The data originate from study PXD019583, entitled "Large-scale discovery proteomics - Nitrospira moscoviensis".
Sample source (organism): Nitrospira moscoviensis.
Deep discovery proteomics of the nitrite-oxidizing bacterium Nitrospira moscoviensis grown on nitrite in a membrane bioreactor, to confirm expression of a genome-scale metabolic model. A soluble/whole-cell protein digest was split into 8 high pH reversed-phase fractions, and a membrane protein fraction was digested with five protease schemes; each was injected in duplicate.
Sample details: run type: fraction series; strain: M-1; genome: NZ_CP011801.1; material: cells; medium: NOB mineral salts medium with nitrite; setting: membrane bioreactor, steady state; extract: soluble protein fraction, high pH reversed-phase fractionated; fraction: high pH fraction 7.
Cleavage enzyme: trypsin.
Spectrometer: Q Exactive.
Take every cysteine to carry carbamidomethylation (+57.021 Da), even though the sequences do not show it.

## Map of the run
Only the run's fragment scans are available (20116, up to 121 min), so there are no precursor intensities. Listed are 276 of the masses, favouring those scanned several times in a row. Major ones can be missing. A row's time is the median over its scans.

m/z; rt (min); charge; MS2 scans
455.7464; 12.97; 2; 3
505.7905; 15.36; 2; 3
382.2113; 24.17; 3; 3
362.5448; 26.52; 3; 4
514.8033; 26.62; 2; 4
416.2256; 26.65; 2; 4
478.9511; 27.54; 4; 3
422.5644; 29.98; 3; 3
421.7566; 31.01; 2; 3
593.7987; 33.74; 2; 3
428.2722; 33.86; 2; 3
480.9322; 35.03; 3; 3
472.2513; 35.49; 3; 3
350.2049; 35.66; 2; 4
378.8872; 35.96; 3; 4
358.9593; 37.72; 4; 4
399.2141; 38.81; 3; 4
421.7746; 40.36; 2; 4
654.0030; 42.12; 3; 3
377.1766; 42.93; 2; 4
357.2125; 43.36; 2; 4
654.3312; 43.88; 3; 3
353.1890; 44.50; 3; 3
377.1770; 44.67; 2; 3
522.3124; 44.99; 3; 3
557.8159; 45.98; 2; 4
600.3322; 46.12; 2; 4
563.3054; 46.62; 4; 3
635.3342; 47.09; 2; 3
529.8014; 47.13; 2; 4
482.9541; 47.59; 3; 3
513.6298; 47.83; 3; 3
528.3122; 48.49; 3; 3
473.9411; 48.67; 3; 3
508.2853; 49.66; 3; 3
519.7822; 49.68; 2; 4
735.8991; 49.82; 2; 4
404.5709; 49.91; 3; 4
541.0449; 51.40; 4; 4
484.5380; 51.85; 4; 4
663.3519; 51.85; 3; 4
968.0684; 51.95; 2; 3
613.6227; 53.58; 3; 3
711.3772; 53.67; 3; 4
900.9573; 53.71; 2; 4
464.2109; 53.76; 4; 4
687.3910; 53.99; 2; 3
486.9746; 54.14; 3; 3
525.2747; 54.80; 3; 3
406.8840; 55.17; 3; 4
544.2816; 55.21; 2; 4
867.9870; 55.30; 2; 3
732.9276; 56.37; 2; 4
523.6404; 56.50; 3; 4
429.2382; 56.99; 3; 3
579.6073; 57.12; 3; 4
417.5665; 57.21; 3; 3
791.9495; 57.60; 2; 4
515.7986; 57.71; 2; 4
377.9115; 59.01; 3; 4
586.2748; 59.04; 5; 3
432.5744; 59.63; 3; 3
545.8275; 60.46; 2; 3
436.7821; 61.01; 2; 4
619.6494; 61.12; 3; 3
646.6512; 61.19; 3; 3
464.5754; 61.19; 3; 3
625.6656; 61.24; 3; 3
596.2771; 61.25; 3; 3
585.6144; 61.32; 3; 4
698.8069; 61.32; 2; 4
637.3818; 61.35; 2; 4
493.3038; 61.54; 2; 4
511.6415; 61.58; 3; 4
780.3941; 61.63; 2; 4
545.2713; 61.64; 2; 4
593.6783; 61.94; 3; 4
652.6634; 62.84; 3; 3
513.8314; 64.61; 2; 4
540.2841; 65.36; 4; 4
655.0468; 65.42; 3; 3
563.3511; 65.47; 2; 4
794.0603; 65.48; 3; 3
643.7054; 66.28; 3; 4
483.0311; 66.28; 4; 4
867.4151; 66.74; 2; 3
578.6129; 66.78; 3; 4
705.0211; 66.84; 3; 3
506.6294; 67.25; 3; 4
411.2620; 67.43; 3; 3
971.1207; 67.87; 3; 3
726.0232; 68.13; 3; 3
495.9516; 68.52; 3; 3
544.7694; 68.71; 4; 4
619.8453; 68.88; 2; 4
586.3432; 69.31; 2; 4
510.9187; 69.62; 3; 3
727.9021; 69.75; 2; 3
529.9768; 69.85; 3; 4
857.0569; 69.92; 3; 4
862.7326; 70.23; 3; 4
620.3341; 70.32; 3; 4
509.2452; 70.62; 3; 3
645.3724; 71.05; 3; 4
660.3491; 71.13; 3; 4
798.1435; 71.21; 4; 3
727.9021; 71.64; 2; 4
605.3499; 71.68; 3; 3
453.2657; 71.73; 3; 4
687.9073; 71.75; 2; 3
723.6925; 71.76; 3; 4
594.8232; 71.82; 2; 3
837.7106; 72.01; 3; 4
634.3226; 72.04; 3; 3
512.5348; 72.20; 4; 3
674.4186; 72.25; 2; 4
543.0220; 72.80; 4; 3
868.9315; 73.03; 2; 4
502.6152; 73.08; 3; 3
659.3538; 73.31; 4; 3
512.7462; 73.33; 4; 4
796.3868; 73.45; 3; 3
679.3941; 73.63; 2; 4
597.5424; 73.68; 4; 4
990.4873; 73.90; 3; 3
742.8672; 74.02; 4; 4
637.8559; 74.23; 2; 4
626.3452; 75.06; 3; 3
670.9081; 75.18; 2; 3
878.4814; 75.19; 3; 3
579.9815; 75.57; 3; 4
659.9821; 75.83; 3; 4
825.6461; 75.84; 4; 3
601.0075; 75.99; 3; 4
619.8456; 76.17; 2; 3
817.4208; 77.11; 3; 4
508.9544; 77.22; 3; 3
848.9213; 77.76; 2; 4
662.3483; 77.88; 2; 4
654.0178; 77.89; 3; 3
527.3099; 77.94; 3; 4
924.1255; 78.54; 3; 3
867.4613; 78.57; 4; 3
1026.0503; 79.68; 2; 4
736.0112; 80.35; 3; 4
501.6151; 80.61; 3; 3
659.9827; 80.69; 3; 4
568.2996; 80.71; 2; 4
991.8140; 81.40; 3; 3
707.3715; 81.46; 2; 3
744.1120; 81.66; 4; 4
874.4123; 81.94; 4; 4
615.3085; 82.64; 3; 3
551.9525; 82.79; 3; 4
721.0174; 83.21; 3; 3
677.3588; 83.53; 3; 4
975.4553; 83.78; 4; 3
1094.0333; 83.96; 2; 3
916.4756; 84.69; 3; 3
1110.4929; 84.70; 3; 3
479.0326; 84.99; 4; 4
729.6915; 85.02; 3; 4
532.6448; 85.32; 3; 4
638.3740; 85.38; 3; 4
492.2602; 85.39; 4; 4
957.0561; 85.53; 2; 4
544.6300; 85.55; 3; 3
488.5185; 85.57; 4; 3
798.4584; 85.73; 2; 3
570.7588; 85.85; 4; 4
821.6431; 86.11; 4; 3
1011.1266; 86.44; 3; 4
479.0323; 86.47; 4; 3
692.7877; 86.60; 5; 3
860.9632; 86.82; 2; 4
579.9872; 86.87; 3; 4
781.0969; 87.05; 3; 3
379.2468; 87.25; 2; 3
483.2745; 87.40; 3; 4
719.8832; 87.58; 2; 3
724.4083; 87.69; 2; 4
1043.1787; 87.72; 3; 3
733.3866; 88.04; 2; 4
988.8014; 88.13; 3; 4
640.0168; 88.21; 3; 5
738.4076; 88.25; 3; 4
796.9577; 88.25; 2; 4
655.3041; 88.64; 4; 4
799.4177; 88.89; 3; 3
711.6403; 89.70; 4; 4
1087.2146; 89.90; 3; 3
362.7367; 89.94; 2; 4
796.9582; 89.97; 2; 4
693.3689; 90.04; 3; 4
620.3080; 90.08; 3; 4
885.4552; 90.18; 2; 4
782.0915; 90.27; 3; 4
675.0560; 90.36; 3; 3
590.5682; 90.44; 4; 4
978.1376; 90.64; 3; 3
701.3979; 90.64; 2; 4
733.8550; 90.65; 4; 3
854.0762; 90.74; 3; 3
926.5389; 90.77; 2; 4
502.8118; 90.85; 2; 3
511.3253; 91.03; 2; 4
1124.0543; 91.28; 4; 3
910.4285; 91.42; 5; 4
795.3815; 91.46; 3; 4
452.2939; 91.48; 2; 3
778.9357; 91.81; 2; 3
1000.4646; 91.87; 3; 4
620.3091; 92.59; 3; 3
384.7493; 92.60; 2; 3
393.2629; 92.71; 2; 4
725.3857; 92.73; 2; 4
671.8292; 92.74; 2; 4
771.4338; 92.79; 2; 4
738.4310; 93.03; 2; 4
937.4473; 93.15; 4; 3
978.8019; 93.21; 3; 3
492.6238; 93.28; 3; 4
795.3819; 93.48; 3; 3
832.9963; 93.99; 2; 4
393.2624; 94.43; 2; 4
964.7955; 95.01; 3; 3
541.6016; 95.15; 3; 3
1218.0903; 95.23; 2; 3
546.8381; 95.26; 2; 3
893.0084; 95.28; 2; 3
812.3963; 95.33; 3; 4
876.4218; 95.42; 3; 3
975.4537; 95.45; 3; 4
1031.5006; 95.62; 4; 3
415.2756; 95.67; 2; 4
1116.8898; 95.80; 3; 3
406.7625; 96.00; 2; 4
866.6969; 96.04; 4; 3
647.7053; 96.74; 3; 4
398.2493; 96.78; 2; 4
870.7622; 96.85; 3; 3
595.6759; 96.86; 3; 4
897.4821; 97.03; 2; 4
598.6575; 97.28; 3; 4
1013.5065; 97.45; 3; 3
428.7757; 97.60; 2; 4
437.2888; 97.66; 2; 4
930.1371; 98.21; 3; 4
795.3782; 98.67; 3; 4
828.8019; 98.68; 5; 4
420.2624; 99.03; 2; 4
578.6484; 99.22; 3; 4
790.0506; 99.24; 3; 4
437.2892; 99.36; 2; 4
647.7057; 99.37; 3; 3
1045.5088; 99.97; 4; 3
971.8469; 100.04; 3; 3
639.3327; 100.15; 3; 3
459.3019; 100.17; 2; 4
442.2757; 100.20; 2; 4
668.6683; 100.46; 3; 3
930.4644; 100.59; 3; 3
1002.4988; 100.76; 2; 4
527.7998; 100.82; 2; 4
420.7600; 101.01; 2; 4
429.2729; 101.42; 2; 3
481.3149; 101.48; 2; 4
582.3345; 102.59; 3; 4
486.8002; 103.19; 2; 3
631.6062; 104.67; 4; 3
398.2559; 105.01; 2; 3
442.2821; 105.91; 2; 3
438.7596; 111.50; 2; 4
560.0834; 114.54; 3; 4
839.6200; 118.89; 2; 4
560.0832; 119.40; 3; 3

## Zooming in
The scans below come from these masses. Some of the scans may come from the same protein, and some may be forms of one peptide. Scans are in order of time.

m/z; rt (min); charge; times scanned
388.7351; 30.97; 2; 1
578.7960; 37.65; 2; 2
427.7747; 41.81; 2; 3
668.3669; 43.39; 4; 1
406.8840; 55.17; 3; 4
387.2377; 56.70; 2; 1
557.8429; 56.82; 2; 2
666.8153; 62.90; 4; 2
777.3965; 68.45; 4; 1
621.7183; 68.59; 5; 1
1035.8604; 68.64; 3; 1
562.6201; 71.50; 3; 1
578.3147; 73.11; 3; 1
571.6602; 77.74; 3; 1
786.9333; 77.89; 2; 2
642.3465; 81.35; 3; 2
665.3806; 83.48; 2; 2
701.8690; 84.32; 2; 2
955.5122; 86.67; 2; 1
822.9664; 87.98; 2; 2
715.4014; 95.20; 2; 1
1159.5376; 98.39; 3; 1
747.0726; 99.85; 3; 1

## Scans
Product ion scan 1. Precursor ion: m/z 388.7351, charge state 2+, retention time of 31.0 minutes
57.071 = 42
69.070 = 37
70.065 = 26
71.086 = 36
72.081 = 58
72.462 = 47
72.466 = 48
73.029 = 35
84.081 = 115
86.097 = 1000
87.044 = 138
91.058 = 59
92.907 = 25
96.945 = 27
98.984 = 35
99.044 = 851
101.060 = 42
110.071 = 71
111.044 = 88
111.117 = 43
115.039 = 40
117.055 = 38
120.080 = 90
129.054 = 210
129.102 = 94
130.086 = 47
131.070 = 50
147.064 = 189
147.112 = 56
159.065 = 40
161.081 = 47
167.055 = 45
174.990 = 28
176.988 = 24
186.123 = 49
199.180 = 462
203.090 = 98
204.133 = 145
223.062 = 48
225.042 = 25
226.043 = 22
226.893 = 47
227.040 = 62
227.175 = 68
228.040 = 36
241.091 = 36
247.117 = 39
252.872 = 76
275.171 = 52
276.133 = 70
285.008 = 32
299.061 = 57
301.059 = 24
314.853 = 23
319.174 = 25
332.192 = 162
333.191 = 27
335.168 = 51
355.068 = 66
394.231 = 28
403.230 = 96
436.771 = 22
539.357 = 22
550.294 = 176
Fragment ions: 147.112 is y_1 +K | 204.133 is y_2 +G | 275.171 is y_3 +A | 332.192 is y_4 +G | 403.230 is y_5 +A | 550.294 is y_6 +F | 227.175 is b_2 +LI | 129.102 is y_1-18 | 130.086 is y_1-17 | 186.123 is y_2-18 | 199.180 is a_2 | 276.133 is int(FAG) | 84.081 is immonium K-17 | 86.097 is immonium L/I | 120.080 is immonium F
Leading candidate: LIFAGAGK
Probability: 0.98
From: Pup deamidase/depupylase (dop, A0A0K2GGI6)

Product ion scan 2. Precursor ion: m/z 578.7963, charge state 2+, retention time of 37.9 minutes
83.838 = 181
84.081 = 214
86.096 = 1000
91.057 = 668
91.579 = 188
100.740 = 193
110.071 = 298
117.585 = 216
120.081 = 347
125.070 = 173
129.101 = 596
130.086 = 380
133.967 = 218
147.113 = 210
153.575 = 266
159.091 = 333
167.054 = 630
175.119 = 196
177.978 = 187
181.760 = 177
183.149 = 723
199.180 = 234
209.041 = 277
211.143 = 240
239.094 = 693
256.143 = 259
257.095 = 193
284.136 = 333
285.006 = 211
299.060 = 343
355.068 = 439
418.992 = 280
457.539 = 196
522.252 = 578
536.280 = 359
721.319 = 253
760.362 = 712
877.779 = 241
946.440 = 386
Fragment ions: 147.113 is y_1 +K | 536.280 is y_5 | 760.362 is y_7 +SH | 946.440 is y_8 +W | 522.252 is y_9^2 +P | 211.143 is b_2 +LP | 129.101 is y_1-18 | 130.086 is y_1-17 | 183.149 is a_2 | 256.143 is int(PW-28) | 284.136 is int(PW) | 84.081 is immonium K-17 | 86.096 is immonium L/I | 110.071 is immonium H | 120.081 is immonium F | 159.091 is immonium W
Leading candidate: LPWSHGNAFK
Probability: 0.99
From: Uncharacterized protein (NITMOv2_1154, A0A0K2G9G9)

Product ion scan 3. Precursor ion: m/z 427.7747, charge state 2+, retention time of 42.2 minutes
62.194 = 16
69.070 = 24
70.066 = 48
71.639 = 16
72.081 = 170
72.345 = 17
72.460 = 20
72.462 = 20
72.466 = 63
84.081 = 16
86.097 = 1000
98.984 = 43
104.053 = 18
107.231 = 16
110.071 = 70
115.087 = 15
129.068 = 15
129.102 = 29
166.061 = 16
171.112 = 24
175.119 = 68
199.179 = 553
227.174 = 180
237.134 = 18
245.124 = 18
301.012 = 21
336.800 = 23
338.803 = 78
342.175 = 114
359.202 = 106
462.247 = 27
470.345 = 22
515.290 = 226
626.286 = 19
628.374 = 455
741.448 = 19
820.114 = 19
Fragment ions: 175.119 is y_1 +R | 359.202 is y_3 +PS | 515.290 is y_5 +GV | 628.374 is y_6 +I | 227.174 is b_2 +II | 245.124 is y_2-17 | 342.175 is y_3-17 | 199.179 is a_2 | 171.112 is int(IG) | 70.066 is immonium P | 72.081 is immonium V | 86.097 is immonium L/I
Leading candidate: IIIGVPSR
Probability: 0.99
From: Cell shape-determining protein MreB (mreB, A0A0K2G8L5)

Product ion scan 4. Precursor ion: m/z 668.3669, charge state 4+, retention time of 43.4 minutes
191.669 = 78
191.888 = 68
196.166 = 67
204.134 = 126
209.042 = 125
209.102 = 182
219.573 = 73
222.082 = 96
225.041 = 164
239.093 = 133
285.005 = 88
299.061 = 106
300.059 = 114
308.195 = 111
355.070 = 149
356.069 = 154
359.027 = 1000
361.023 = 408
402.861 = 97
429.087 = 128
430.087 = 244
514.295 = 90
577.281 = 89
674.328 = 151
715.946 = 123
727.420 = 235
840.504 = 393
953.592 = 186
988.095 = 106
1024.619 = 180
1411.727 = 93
Fragment ions: 204.134 is y_2 +GK | 514.295 is y_5 +PNV | 727.420 is y_7 +GR | 840.504 is y_8 +I | 953.592 is y_9 +I | 1024.619 is y_10 +A | 715.946 is y_14^2 | 577.281 is b_11^2 | 308.195 is int(PPL)
Leading candidate: TVHASPNTHHASPPLVAIIGRPNVGK
Probability: 0.90
From: GTPase Der (der, A0A0K2GJ36)

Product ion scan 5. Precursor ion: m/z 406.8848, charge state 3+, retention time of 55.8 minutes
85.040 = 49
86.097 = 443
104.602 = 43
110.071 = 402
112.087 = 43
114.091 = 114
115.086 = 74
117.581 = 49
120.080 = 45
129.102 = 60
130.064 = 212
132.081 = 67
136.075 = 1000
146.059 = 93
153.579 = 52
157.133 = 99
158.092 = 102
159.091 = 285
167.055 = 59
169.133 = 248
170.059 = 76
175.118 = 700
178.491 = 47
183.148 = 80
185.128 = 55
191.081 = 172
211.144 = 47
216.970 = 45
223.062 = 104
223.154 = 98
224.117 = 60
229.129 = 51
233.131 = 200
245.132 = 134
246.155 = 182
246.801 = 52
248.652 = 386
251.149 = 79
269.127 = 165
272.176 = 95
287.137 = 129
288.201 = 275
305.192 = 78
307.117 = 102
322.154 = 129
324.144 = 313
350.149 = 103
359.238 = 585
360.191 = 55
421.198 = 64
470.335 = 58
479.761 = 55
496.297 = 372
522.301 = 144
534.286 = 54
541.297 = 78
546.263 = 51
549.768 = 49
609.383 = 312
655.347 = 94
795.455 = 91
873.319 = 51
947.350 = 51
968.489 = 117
Fragment ions: 175.118 is y_1 +R | 246.155 is y_2 +A | 359.238 is y_3 +I | 496.297 is y_4 +H | 248.652 is y_4^2 | 609.383 is y_5 +I | 305.192 is y_5^2 | 795.455 is y_6 +W | 479.761 is y_7^2 +Y | 158.092 is y_1-17 | 229.129 is y_2-17 | 360.191 is b_3-64 | 233.131 is a_2 | 157.133 is int(IA-28) | 185.128 is int(IA) | 223.154 is int(IH-28) | 251.149 is int(IH) | 322.154 is int(YW-28) | 350.149 is int(YW) | 86.097 is immonium L/I | 110.071 is immonium H | 112.087 is immonium R-17 | 136.075 is immonium Y | 159.091 is immonium W
Leading candidate: M(+15.99)IYWIHIAR
Probability: 0.99
From: Uncharacterized protein (NITMOv2_1101, A0A0K2GAB6)

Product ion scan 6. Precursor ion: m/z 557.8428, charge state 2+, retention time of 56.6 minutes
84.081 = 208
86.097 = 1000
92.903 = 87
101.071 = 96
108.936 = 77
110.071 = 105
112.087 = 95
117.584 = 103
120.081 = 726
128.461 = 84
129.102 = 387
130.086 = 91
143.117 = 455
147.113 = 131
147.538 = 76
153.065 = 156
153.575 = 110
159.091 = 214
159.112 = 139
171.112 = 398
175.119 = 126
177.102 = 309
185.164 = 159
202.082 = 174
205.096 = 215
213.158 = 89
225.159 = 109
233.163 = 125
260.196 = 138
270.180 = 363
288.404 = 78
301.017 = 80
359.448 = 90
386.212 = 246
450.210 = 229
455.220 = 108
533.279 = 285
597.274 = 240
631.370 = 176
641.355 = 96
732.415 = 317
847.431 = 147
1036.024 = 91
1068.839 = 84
Fragment ions: 147.113 is y_1 +K | 260.196 is y_2 +L | 631.370 is y_7 | 732.415 is y_8 +T | 171.112 is b_2 +GI | 270.180 is b_3 +V | 129.102 is y_1-18 | 130.086 is y_1-17 | 143.117 is a_2 | 202.082 is int(GGS) | 84.081 is immonium K-17 | 86.097 is immonium L/I
Leading candidate: GIVLTGGGSLLK
Probability: 0.99
From: Cell shape-determining protein MreB (mreB, A0A0K2G8L5)

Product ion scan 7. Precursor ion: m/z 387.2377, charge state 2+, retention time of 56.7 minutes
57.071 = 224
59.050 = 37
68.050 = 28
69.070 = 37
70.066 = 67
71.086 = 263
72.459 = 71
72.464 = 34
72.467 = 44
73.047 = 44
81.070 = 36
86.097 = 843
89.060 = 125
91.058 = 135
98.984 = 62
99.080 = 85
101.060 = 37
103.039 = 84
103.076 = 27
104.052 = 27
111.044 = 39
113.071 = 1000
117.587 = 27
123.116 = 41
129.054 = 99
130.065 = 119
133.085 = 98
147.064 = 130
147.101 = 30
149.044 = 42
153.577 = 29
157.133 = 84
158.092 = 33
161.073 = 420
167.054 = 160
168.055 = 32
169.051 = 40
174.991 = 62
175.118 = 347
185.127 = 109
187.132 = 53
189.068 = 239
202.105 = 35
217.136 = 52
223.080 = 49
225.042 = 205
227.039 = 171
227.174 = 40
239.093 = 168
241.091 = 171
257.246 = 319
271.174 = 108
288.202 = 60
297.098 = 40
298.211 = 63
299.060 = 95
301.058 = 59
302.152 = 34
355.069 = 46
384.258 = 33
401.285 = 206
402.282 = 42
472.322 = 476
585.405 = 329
Fragment ions: 175.118 is y_1 +R | 288.202 is y_2 +I | 401.285 is y_3 +L | 472.322 is y_4 +A | 585.405 is y_5 +L | 189.068 is b_2 +GM | 302.152 is b_3 +L | 158.092 is y_1-17 | 271.174 is y_2-17 | 384.258 is y_3-17 | 161.073 is a_2 | 298.211 is int(LAL) | 86.097 is immonium L/I | 104.052 is immonium M
Leading candidate: GMLALIR
Probability: 0.75
Competing matches: GMLALLR, probability 0.25
Leucine and isoleucine cannot be told apart here.
From: GTPase Der (der, A0A0K2GJ36)

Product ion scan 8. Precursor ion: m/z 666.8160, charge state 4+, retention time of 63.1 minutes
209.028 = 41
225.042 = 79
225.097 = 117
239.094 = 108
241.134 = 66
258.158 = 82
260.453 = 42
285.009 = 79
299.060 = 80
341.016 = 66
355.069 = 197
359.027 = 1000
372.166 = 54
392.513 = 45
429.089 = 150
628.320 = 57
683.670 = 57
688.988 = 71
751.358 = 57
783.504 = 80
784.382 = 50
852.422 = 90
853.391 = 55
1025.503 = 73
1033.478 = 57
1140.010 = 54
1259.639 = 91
Fragment ions: -
Leading candidate: unknown

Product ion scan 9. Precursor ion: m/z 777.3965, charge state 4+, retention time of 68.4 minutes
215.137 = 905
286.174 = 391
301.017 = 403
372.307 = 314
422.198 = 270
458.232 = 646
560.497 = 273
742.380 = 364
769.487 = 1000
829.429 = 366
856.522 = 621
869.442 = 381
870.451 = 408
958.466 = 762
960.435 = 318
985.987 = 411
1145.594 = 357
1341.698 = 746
Fragment ions: 869.442 is y_8 | 1145.594 is y_10 +LY | 1341.698 is y_12 +PV | 215.137 is b_2 +TL | 286.174 is b_3 +A | 958.466 is b_27^3 | 870.451 is y_8+i
Leading candidate: TLAALDTYQATHAAPTHPVLYGMLQAHGR isolated at M+2
Probability: 0.60
From: histidine kinase (NITMOv2_1523, A0A0K2GAI2), if the peptide is right

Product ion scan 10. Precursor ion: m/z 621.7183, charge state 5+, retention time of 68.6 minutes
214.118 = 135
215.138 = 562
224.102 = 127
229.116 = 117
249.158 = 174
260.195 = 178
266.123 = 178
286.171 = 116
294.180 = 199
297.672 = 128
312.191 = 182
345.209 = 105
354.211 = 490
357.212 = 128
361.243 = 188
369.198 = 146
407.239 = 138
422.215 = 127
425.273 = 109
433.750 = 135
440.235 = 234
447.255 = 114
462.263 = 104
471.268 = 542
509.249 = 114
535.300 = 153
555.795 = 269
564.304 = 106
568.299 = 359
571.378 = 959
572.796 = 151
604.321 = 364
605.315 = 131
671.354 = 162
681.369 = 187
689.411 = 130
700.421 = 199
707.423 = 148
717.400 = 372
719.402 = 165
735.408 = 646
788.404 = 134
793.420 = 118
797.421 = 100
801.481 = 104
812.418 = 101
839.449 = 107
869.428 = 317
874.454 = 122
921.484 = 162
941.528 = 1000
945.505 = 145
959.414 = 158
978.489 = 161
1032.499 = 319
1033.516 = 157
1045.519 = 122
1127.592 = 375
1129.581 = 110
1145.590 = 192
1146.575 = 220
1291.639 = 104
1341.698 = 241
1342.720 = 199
Fragment ions: 369.198 is y_3 +HGR | 440.235 is y_4 +A | 568.299 is y_5 +Q | 681.369 is y_6 +L | 812.418 is y_7 +M | 869.428 is y_8 +G | 1032.499 is y_9 +Y | 1145.590 is y_10 +L | 1341.698 is y_12 +PV | 671.354 is y_12^2 | 874.454 is y_16^2 | 978.489 is y_18^2 +HA | 215.138 is b_2 +TL | 286.171 is b_3 +A | 357.212 is b_4 +A | 266.123 is int(AHG)
Leading candidate: TLAALDTYQATHAAPTHPVLYGMLQAHGR
Probability: 0.99
From: histidine kinase (NITMOv2_1523, A0A0K2GAI2)

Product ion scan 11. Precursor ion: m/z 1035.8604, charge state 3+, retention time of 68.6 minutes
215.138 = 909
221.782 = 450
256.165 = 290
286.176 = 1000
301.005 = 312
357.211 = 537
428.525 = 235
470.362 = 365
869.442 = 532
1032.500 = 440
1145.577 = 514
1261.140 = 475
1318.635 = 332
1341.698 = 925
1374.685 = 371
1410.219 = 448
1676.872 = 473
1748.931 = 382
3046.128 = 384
Fragment ions: 869.442 is y_8 | 1032.500 is y_9 +Y | 1145.577 is y_10 +L | 1341.698 is y_12 +PV | 1676.872 is y_15 +PTH | 1374.685 is y_25^2 | 1410.219 is y_26^2 +A | 215.138 is b_2 +TL | 286.176 is b_3 +A | 357.211 is b_4 +A | 256.165 is int(LAA)
Leading candidate: TLAALDTYQATHAAPTHPVLYGMLQAHGR isolated at M+1
Probability: 0.90
From: histidine kinase (NITMOv2_1523, A0A0K2GAI2)

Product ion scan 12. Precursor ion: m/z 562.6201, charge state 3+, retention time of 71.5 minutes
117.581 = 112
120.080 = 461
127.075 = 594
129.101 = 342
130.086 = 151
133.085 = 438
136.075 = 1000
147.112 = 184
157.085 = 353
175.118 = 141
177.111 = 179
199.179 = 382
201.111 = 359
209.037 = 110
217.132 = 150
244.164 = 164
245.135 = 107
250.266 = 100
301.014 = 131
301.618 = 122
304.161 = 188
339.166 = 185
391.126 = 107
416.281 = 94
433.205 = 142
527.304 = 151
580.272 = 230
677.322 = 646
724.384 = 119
Fragment ions: 175.118 is y_1 +R | 304.161 is y_2 +E | 433.205 is y_3 +E | 580.272 is y_4 +F | 677.322 is y_5 +P | 339.166 is y_5^2 | 120.080 is immonium F | 136.075 is immonium Y
Leading candidate: IKFEIGSAYPFEER
Probability: 0.90
From: Cell shape-determining protein MreB (mreB, A0A0K2G8L5)

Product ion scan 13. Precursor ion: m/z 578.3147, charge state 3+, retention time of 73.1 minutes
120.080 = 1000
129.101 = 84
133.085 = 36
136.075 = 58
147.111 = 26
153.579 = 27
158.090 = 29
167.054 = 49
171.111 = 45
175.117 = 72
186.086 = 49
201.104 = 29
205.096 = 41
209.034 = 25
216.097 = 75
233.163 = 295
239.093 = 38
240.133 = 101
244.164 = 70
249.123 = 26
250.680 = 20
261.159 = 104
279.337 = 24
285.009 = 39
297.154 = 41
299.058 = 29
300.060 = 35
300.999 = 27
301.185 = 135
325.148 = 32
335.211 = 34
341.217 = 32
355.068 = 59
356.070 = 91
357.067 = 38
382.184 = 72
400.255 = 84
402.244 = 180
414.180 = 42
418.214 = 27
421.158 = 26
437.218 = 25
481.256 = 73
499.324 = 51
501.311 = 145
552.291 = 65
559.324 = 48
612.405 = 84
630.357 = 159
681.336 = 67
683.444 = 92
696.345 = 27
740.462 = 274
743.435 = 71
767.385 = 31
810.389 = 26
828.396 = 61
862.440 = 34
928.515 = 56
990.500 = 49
Fragment ions: 175.117 is y_1 +R | 402.244 is y_4 +GGL | 501.311 is y_5 +V | 630.357 is y_6 +E | 743.435 is y_7 +L | 928.515 is y_9 +GQ | 862.440 is b_8 | 990.500 is b_9 +Q | 552.291 is b_10^2 +L | 158.090 is y_1-17 | 559.324 is b_5-18 | 171.111 is int(GL) | 186.086 is int(GQ) | 249.123 is int(FT) | 414.180 is int(PMGQ) | 120.080 is immonium F
Leading candidate: KSFTLPMGQLEVGGLR
Probability: 0.90
From: Uncharacterized protein (NITMOv2_1154, A0A0K2G9G9)

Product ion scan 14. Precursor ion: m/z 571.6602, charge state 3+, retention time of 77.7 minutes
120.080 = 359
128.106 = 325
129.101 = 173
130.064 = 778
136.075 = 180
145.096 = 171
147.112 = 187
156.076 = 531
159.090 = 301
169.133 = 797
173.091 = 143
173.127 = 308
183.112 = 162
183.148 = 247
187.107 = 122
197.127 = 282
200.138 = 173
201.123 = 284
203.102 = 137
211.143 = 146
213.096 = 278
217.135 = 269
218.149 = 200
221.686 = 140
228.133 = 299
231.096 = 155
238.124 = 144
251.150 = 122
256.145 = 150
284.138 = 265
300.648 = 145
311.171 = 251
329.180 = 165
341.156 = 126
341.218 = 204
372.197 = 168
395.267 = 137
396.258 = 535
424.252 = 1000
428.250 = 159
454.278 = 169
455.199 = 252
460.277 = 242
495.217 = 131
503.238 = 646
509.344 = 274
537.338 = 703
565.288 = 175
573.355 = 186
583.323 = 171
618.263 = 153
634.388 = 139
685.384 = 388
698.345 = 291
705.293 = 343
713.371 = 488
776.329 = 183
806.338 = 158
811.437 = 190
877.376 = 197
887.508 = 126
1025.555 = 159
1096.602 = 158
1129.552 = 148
Fragment ions: 147.112 is y_1 +K | 218.149 is y_2 +A | 460.277 is y_4 +LE | 573.355 is y_5 +L | 887.508 is y_8 +SNI | 372.197 is b_3 +RNT | 503.238 is b_4 +M | 300.648 is b_5^2 +P | 713.371 is b_6 +I | 129.101 is y_1-18 | 200.138 is y_2-18 | 201.123 is y_2-17 | 329.180 is y_3-18
Leading candidate: RNTMPILSNILLEAK
Probability: 0.99
From: Beta sliding clamp (dnaN, A0A0K2G663)
Likely also present: VTEADVATILDEHIGK, charge 3, m/z 570.97; its peaks: 454.278 is y_4 | 698.345 is y_6 | 1025.555 is y_9 | 1096.602 is y_10

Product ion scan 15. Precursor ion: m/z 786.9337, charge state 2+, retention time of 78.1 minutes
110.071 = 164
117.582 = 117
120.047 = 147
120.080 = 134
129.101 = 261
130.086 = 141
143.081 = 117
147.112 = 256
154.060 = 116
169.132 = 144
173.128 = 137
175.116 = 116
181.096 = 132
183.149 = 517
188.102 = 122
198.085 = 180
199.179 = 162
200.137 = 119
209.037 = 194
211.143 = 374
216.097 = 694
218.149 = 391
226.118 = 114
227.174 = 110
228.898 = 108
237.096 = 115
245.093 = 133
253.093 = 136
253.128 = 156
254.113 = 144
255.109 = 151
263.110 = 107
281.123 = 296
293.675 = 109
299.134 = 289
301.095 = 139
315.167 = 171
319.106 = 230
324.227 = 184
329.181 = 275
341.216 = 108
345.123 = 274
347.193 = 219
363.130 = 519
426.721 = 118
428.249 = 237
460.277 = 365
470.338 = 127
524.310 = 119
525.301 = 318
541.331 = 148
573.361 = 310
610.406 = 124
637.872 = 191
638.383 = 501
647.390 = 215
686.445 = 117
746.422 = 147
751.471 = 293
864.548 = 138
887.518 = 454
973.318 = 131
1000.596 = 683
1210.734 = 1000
Against scan 14, the neutral mass is about 140.11 Da lighter. Recurring here: scan 14's y_1, y_2, y_4, y_5 and y_8. Shifted by that mass: that scan's b_4 to 363.130 (b_3 here).
Fragment ions: 147.112 is y_1 +K | 218.149 is y_2 +A | 347.193 is y_3 +E | 460.277 is y_4 +L | 573.361 is y_5 +L | 686.445 is y_6 +I | 887.518 is y_8 +SN | 1000.596 is y_9 +L | 1210.734 is y_11 +PI | 216.097 is b_2 +NT | 363.130 is b_3 +M(+15.99) | 129.101 is y_1-18 | 130.086 is y_1-17 | 200.137 is y_2-18 | 329.181 is y_3-18 | 198.085 is b_2-18 | 299.134 is b_3-64 | 345.123 is b_3-18 | 188.102 is a_2 | 183.149 is int(PI-28) | 199.179 is int(IL-28) | 211.143 is int(PI) | 227.174 is int(IL) | 245.093 is int(M(+15.99)P) | 315.167 is int(LSN) | 324.227 is int(PIL) | 341.216 is int(NIL) | 428.249 is int(ILSN) | 525.301 is int(PILSN) | 638.383 is int(PILSNI)
Leading candidate: NTM(+15.99)PILSNILLEAK
Probability: 0.99
From: Beta sliding clamp (dnaN, A0A0K2G663)

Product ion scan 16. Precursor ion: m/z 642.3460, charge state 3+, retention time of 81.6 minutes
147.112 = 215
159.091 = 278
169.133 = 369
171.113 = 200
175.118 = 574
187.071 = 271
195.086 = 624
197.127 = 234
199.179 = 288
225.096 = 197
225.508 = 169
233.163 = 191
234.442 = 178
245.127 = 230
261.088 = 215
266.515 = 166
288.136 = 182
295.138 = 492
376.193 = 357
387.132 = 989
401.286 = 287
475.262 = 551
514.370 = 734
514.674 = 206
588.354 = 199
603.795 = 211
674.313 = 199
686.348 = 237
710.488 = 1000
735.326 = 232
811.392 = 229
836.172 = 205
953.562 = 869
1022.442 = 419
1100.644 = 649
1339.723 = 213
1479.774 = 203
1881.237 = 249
Fragment ions: 175.118 is y_1 +R | 401.286 is y_3 +LI | 514.370 is y_4 +L | 710.488 is y_6 +PV | 1100.644 is y_10 | 187.071 is b_2 +EG | 387.132 is b_4-18 | 169.133 is int(PV-28) | 171.113 is int(LG) | 195.086 is int(GH) | 197.127 is int(PV)
Leading candidate: EGAM(+15.99)LLGHFGGEPVLLIR
Probability: 0.90
From: Ferredoxin--NAD(+) reductase (NITMOv2_1384, A0A0K2GA10)

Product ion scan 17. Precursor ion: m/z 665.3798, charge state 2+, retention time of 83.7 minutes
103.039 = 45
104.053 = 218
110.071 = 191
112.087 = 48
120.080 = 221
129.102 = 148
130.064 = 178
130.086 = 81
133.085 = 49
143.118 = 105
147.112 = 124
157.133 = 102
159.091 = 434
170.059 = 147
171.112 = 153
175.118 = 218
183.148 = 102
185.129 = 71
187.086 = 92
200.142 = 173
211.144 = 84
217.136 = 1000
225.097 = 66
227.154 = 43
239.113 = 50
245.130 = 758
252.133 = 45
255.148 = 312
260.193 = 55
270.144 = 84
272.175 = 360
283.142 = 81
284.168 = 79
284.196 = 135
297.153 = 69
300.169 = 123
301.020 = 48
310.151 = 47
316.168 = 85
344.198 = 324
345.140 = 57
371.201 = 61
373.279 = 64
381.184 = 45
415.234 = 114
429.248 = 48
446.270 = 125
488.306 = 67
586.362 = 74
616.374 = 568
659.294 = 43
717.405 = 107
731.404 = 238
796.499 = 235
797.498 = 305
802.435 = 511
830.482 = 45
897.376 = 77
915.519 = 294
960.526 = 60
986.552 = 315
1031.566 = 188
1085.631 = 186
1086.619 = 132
Fragment ions: 175.118 is y_1 +R | 446.270 is y_4 +SAL | 616.374 is y_6 +GL | 731.404 is y_7 +D | 802.435 is y_8 +A | 915.519 is y_9 +I | 986.552 is y_10 +A | 1085.631 is y_11 +V | 245.130 is b_2 +MI | 344.198 is b_3 +V | 415.234 is b_4 +A | 217.136 is a_2 | 143.118 is int(VA-28) | 157.133 is int(AI-28) | 171.112 is int(VA) | 185.129 is int(AI) | 284.196 is int(IVA) | 104.053 is immonium M | 112.087 is immonium R-17
Leading candidate: MIVAIADGLSALR
Probability: 0.99
From: histidine kinase (NITMOv2_1523, A0A0K2GAI2)
Likely also present: THAAMGNVDLALPLLAQVR, charge 3, m/z 664.03; its peaks: 239.113 is b_2 | 310.151 is b_3 | 381.184 is b_4 | 586.362 is y_5 | 796.499 is y_7

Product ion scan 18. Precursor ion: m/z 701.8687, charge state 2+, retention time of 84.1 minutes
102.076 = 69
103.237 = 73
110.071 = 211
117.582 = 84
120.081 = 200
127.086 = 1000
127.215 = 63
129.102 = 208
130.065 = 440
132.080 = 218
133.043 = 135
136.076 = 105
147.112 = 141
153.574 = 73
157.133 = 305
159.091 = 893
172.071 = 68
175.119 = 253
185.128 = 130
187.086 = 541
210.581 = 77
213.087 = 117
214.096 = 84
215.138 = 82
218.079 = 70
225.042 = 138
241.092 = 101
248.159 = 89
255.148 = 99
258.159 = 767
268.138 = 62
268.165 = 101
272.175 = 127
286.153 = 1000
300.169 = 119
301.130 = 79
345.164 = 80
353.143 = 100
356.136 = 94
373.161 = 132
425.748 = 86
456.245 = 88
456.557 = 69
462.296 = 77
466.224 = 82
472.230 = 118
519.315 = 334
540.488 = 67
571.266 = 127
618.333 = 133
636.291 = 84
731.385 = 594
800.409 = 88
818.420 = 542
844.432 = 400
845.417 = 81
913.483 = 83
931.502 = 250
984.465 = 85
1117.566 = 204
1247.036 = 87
Fragment ions: 147.112 is y_1 +K | 248.159 is y_2 +T | 519.315 is y_5 +GTL | 731.385 is y_7 +PD | 818.420 is y_8 +S | 931.502 is y_9 +L | 286.153 is b_2 +VW | 472.230 is b_3 +W | 129.102 is y_1-18 | 800.409 is y_8-18 | 258.159 is a_2 | 213.087 is int(PD) | 215.138 is int(TL) | 272.175 is int(WL-28) | 300.169 is int(WL) | 373.161 is int(WW) | 159.091 is immonium W
Leading candidate: VWWLSPDGTLTK
Probability: 0.99
From: Uncharacterized protein (NITMOv2_1154, A0A0K2G9G9)

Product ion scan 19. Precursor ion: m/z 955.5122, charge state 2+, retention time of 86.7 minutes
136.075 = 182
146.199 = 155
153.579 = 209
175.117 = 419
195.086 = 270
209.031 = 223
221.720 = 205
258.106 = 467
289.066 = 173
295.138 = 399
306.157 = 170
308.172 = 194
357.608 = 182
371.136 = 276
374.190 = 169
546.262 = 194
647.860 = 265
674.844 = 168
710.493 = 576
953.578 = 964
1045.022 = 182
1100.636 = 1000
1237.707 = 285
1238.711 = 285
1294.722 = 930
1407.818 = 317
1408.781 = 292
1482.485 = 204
Fragment ions: 175.117 is y_1 +R | 710.493 is y_6 | 953.578 is y_9 +GGE | 1100.636 is y_10 +F | 1237.707 is y_11 +H | 1294.722 is y_12 +G | 647.860 is y_12^2 | 1407.818 is y_13 +L | 258.106 is b_3 +EGA | 371.136 is b_4-18 | 195.086 is int(GH) | 308.172 is int(LGH) | 1238.711 is y_11+i
Leading candidate: EGAMLLGHFGGEPVLLIR isolated at M+1
Probability: 0.90
From: Ferredoxin--NAD(+) reductase (NITMOv2_1384, A0A0K2GA10)

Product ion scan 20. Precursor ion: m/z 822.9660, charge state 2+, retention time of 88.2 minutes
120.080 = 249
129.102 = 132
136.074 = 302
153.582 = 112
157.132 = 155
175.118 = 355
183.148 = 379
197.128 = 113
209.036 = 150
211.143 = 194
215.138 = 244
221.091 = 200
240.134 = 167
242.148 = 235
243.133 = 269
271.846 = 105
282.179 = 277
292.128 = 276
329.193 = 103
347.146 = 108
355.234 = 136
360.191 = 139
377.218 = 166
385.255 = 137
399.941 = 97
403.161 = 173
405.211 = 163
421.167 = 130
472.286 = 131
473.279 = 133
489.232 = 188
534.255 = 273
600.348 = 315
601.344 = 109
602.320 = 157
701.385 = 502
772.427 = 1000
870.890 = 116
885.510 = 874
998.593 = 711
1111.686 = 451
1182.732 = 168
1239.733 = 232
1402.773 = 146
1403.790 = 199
Fragment ions: 175.118 is y_1 +R | 385.255 is y_3 +PI | 472.286 is y_4 +S | 600.348 is y_6 +GA | 701.385 is y_7 +T | 772.427 is y_8 +A | 885.510 is y_9 +L | 998.593 is y_10 +L | 1111.686 is y_11 +L | 1239.733 is y_13 +GA | 243.133 is b_2 +LE | 534.255 is b_5 +YGA | 215.138 is a_2 | 183.148 is int(PI-28) | 211.143 is int(PI) | 221.091 is int(YG) | 242.148 is int(GAL) | 292.128 is int(YGA) | 355.234 is int(GALL) | 405.211 is int(YGAL) | 421.167 is int(EYGA) | 136.074 is immonium Y
Leading candidate: LEYGALLLATGASPIR
Probability: 0.99
From: Ferredoxin--NAD(+) reductase (NITMOv2_1384, A0A0K2GA10)

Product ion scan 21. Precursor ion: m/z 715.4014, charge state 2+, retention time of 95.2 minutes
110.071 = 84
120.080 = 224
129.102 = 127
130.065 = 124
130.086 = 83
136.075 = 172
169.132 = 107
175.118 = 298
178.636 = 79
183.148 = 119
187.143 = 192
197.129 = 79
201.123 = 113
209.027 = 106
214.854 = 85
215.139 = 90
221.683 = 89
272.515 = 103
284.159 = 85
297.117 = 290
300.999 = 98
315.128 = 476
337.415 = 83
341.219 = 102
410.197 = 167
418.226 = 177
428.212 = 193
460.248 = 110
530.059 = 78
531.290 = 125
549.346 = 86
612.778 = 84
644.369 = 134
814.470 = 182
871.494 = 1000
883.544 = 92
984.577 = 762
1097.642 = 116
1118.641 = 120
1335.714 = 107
Fragment ions: 175.118 is y_1 +R | 460.248 is y_4 +GLD | 531.290 is y_5 +A | 644.369 is y_6 +L | 814.470 is y_8 +GL | 871.494 is y_9 +G | 984.577 is y_10 +I | 315.128 is b_4-18 | 428.212 is b_5-18 | 187.143 is int(TI-28) | 197.129 is int(TI-18) | 215.139 is int(TI) | 341.219 is int(IIGG)
Leading candidate: SGSTIIGGLLAGLDR
Probability: 0.99
From: Undecaprenyl-diphosphatase (uppP, A0A0K2G9W9)

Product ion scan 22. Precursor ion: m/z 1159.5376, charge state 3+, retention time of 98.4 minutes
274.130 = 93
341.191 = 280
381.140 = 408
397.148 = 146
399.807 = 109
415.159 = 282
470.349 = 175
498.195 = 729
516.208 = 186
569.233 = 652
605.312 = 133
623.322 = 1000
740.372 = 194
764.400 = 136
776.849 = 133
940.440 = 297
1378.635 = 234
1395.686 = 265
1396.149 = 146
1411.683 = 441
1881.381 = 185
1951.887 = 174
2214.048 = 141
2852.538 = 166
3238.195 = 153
Fragment ions: -
Leading candidate: none found

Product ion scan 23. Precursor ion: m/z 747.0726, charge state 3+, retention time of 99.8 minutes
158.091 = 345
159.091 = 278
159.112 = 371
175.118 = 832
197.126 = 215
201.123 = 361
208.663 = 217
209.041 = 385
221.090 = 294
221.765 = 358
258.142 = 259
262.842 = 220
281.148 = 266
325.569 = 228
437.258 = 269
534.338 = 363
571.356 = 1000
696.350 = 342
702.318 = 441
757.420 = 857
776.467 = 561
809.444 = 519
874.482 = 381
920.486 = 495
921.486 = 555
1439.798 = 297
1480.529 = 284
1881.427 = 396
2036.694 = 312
Fragment ions: 175.118 is y_1 +R | 571.356 is y_5 | 757.420 is y_7 +GE | 920.486 is y_8 +Y | 534.338 is b_5 | 776.467 is b_7 +EL | 437.258 is b_8^2 +P | 158.091 is y_1-17 | 201.123 is int(SI) | 221.090 is int(YG) | 921.486 is y_8+i
Leading candidate: LAIHVELPFADLYGEPVSIR
Probability: 0.90
From: histidine kinase (NITMOv2_1523, A0A0K2GAI2)

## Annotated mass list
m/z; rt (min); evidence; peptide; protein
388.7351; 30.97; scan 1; LIFAGAGK; dop
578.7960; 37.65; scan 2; LPWSHGNAFK; Uncharacterized protein (A0A0K2G9G9)
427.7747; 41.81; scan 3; IIIGVPSR; mreB
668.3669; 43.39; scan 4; TVHASPNTHHASPPLVAIIGRPNVGK; der
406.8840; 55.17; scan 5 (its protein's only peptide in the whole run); M(+15.99)IYWIHIAR; Uncharacterized protein (A0A0K2GAB6) (rests on one peptide)
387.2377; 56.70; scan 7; GMLALIR (I or L uncertain); der
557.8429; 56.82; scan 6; GIVLTGGGSLLK; mreB
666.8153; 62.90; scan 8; no label; -
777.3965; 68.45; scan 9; TLAALDTYQATHAAPTHPVLYGMLQAHGR isolated at M+2 (uncertain); histidine kinase (A0A0K2GAI2), if the peptide is right
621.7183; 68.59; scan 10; TLAALDTYQATHAAPTHPVLYGMLQAHGR; histidine kinase (A0A0K2GAI2)
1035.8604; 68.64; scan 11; TLAALDTYQATHAAPTHPVLYGMLQAHGR isolated at M+1; histidine kinase (A0A0K2GAI2)
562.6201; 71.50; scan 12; IKFEIGSAYPFEER; mreB
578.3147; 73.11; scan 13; KSFTLPMGQLEVGGLR; Uncharacterized protein (A0A0K2G9G9)
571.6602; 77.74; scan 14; RNTMPILSNILLEAK; dnaN
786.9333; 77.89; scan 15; NTM(+15.99)PILSNILLEAK; dnaN
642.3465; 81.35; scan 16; EGAM(+15.99)LLGHFGGEPVLLIR; Ferredoxin--NAD(+) reductase (A0A0K2GA10)
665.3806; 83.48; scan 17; MIVAIADGLSALR; histidine kinase (A0A0K2GAI2)
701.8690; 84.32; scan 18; VWWLSPDGTLTK; Uncharacterized protein (A0A0K2G9G9)
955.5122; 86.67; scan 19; EGAMLLGHFGGEPVLLIR isolated at M+1; Ferredoxin--NAD(+) reductase (A0A0K2GA10)
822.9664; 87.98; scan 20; LEYGALLLATGASPIR; Ferredoxin--NAD(+) reductase (A0A0K2GA10)
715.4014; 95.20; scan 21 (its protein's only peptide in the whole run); SGSTIIGGLLAGLDR; uppP (rests on one peptide)
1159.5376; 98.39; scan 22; no label; -
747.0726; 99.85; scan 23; LAIHVELPFADLYGEPVSIR; histidine kinase (A0A0K2GAI2)

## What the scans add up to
- Scans 2, 13 and 18: 3 peptides of Uncharacterized protein (NITMOv2_1154, A0A0K2G9G9). These scans cover residues 205-220, 257-268 and 274-283 of its 364 residues.
- Scans 3, 6 and 12: 3 peptides of Cell shape-determining protein MreB (mreB, A0A0K2G8L5). These scans cover residues 107-114, 215-228 and 287-298 of its 349 residues.
- Scans 4 and 7: 2 peptides of GTPase Der (der, A0A0K2GJ36). These scans cover residues 2-27 and 79-85 of its 450 residues.
- Scans 10, 11, 17 and 23: 3 peptides of histidine kinase (NITMOv2_1523, A0A0K2GAI2). These scans cover residues 97-125, 135-147 and 388-407 of its 512 residues. Scan 9 may belong here too.
- Scans 14 and 15: 2 peptides of Beta sliding clamp (dnaN, A0A0K2G663). These scans cover residues 24-38 of its 375 residues.
- Scans 16, 19 and 20: 2 peptides of Ferredoxin--NAD(+) reductase (NITMOv2_1384, A0A0K2GA10). These scans cover residues 26-43 and 225-240 of its 519 residues.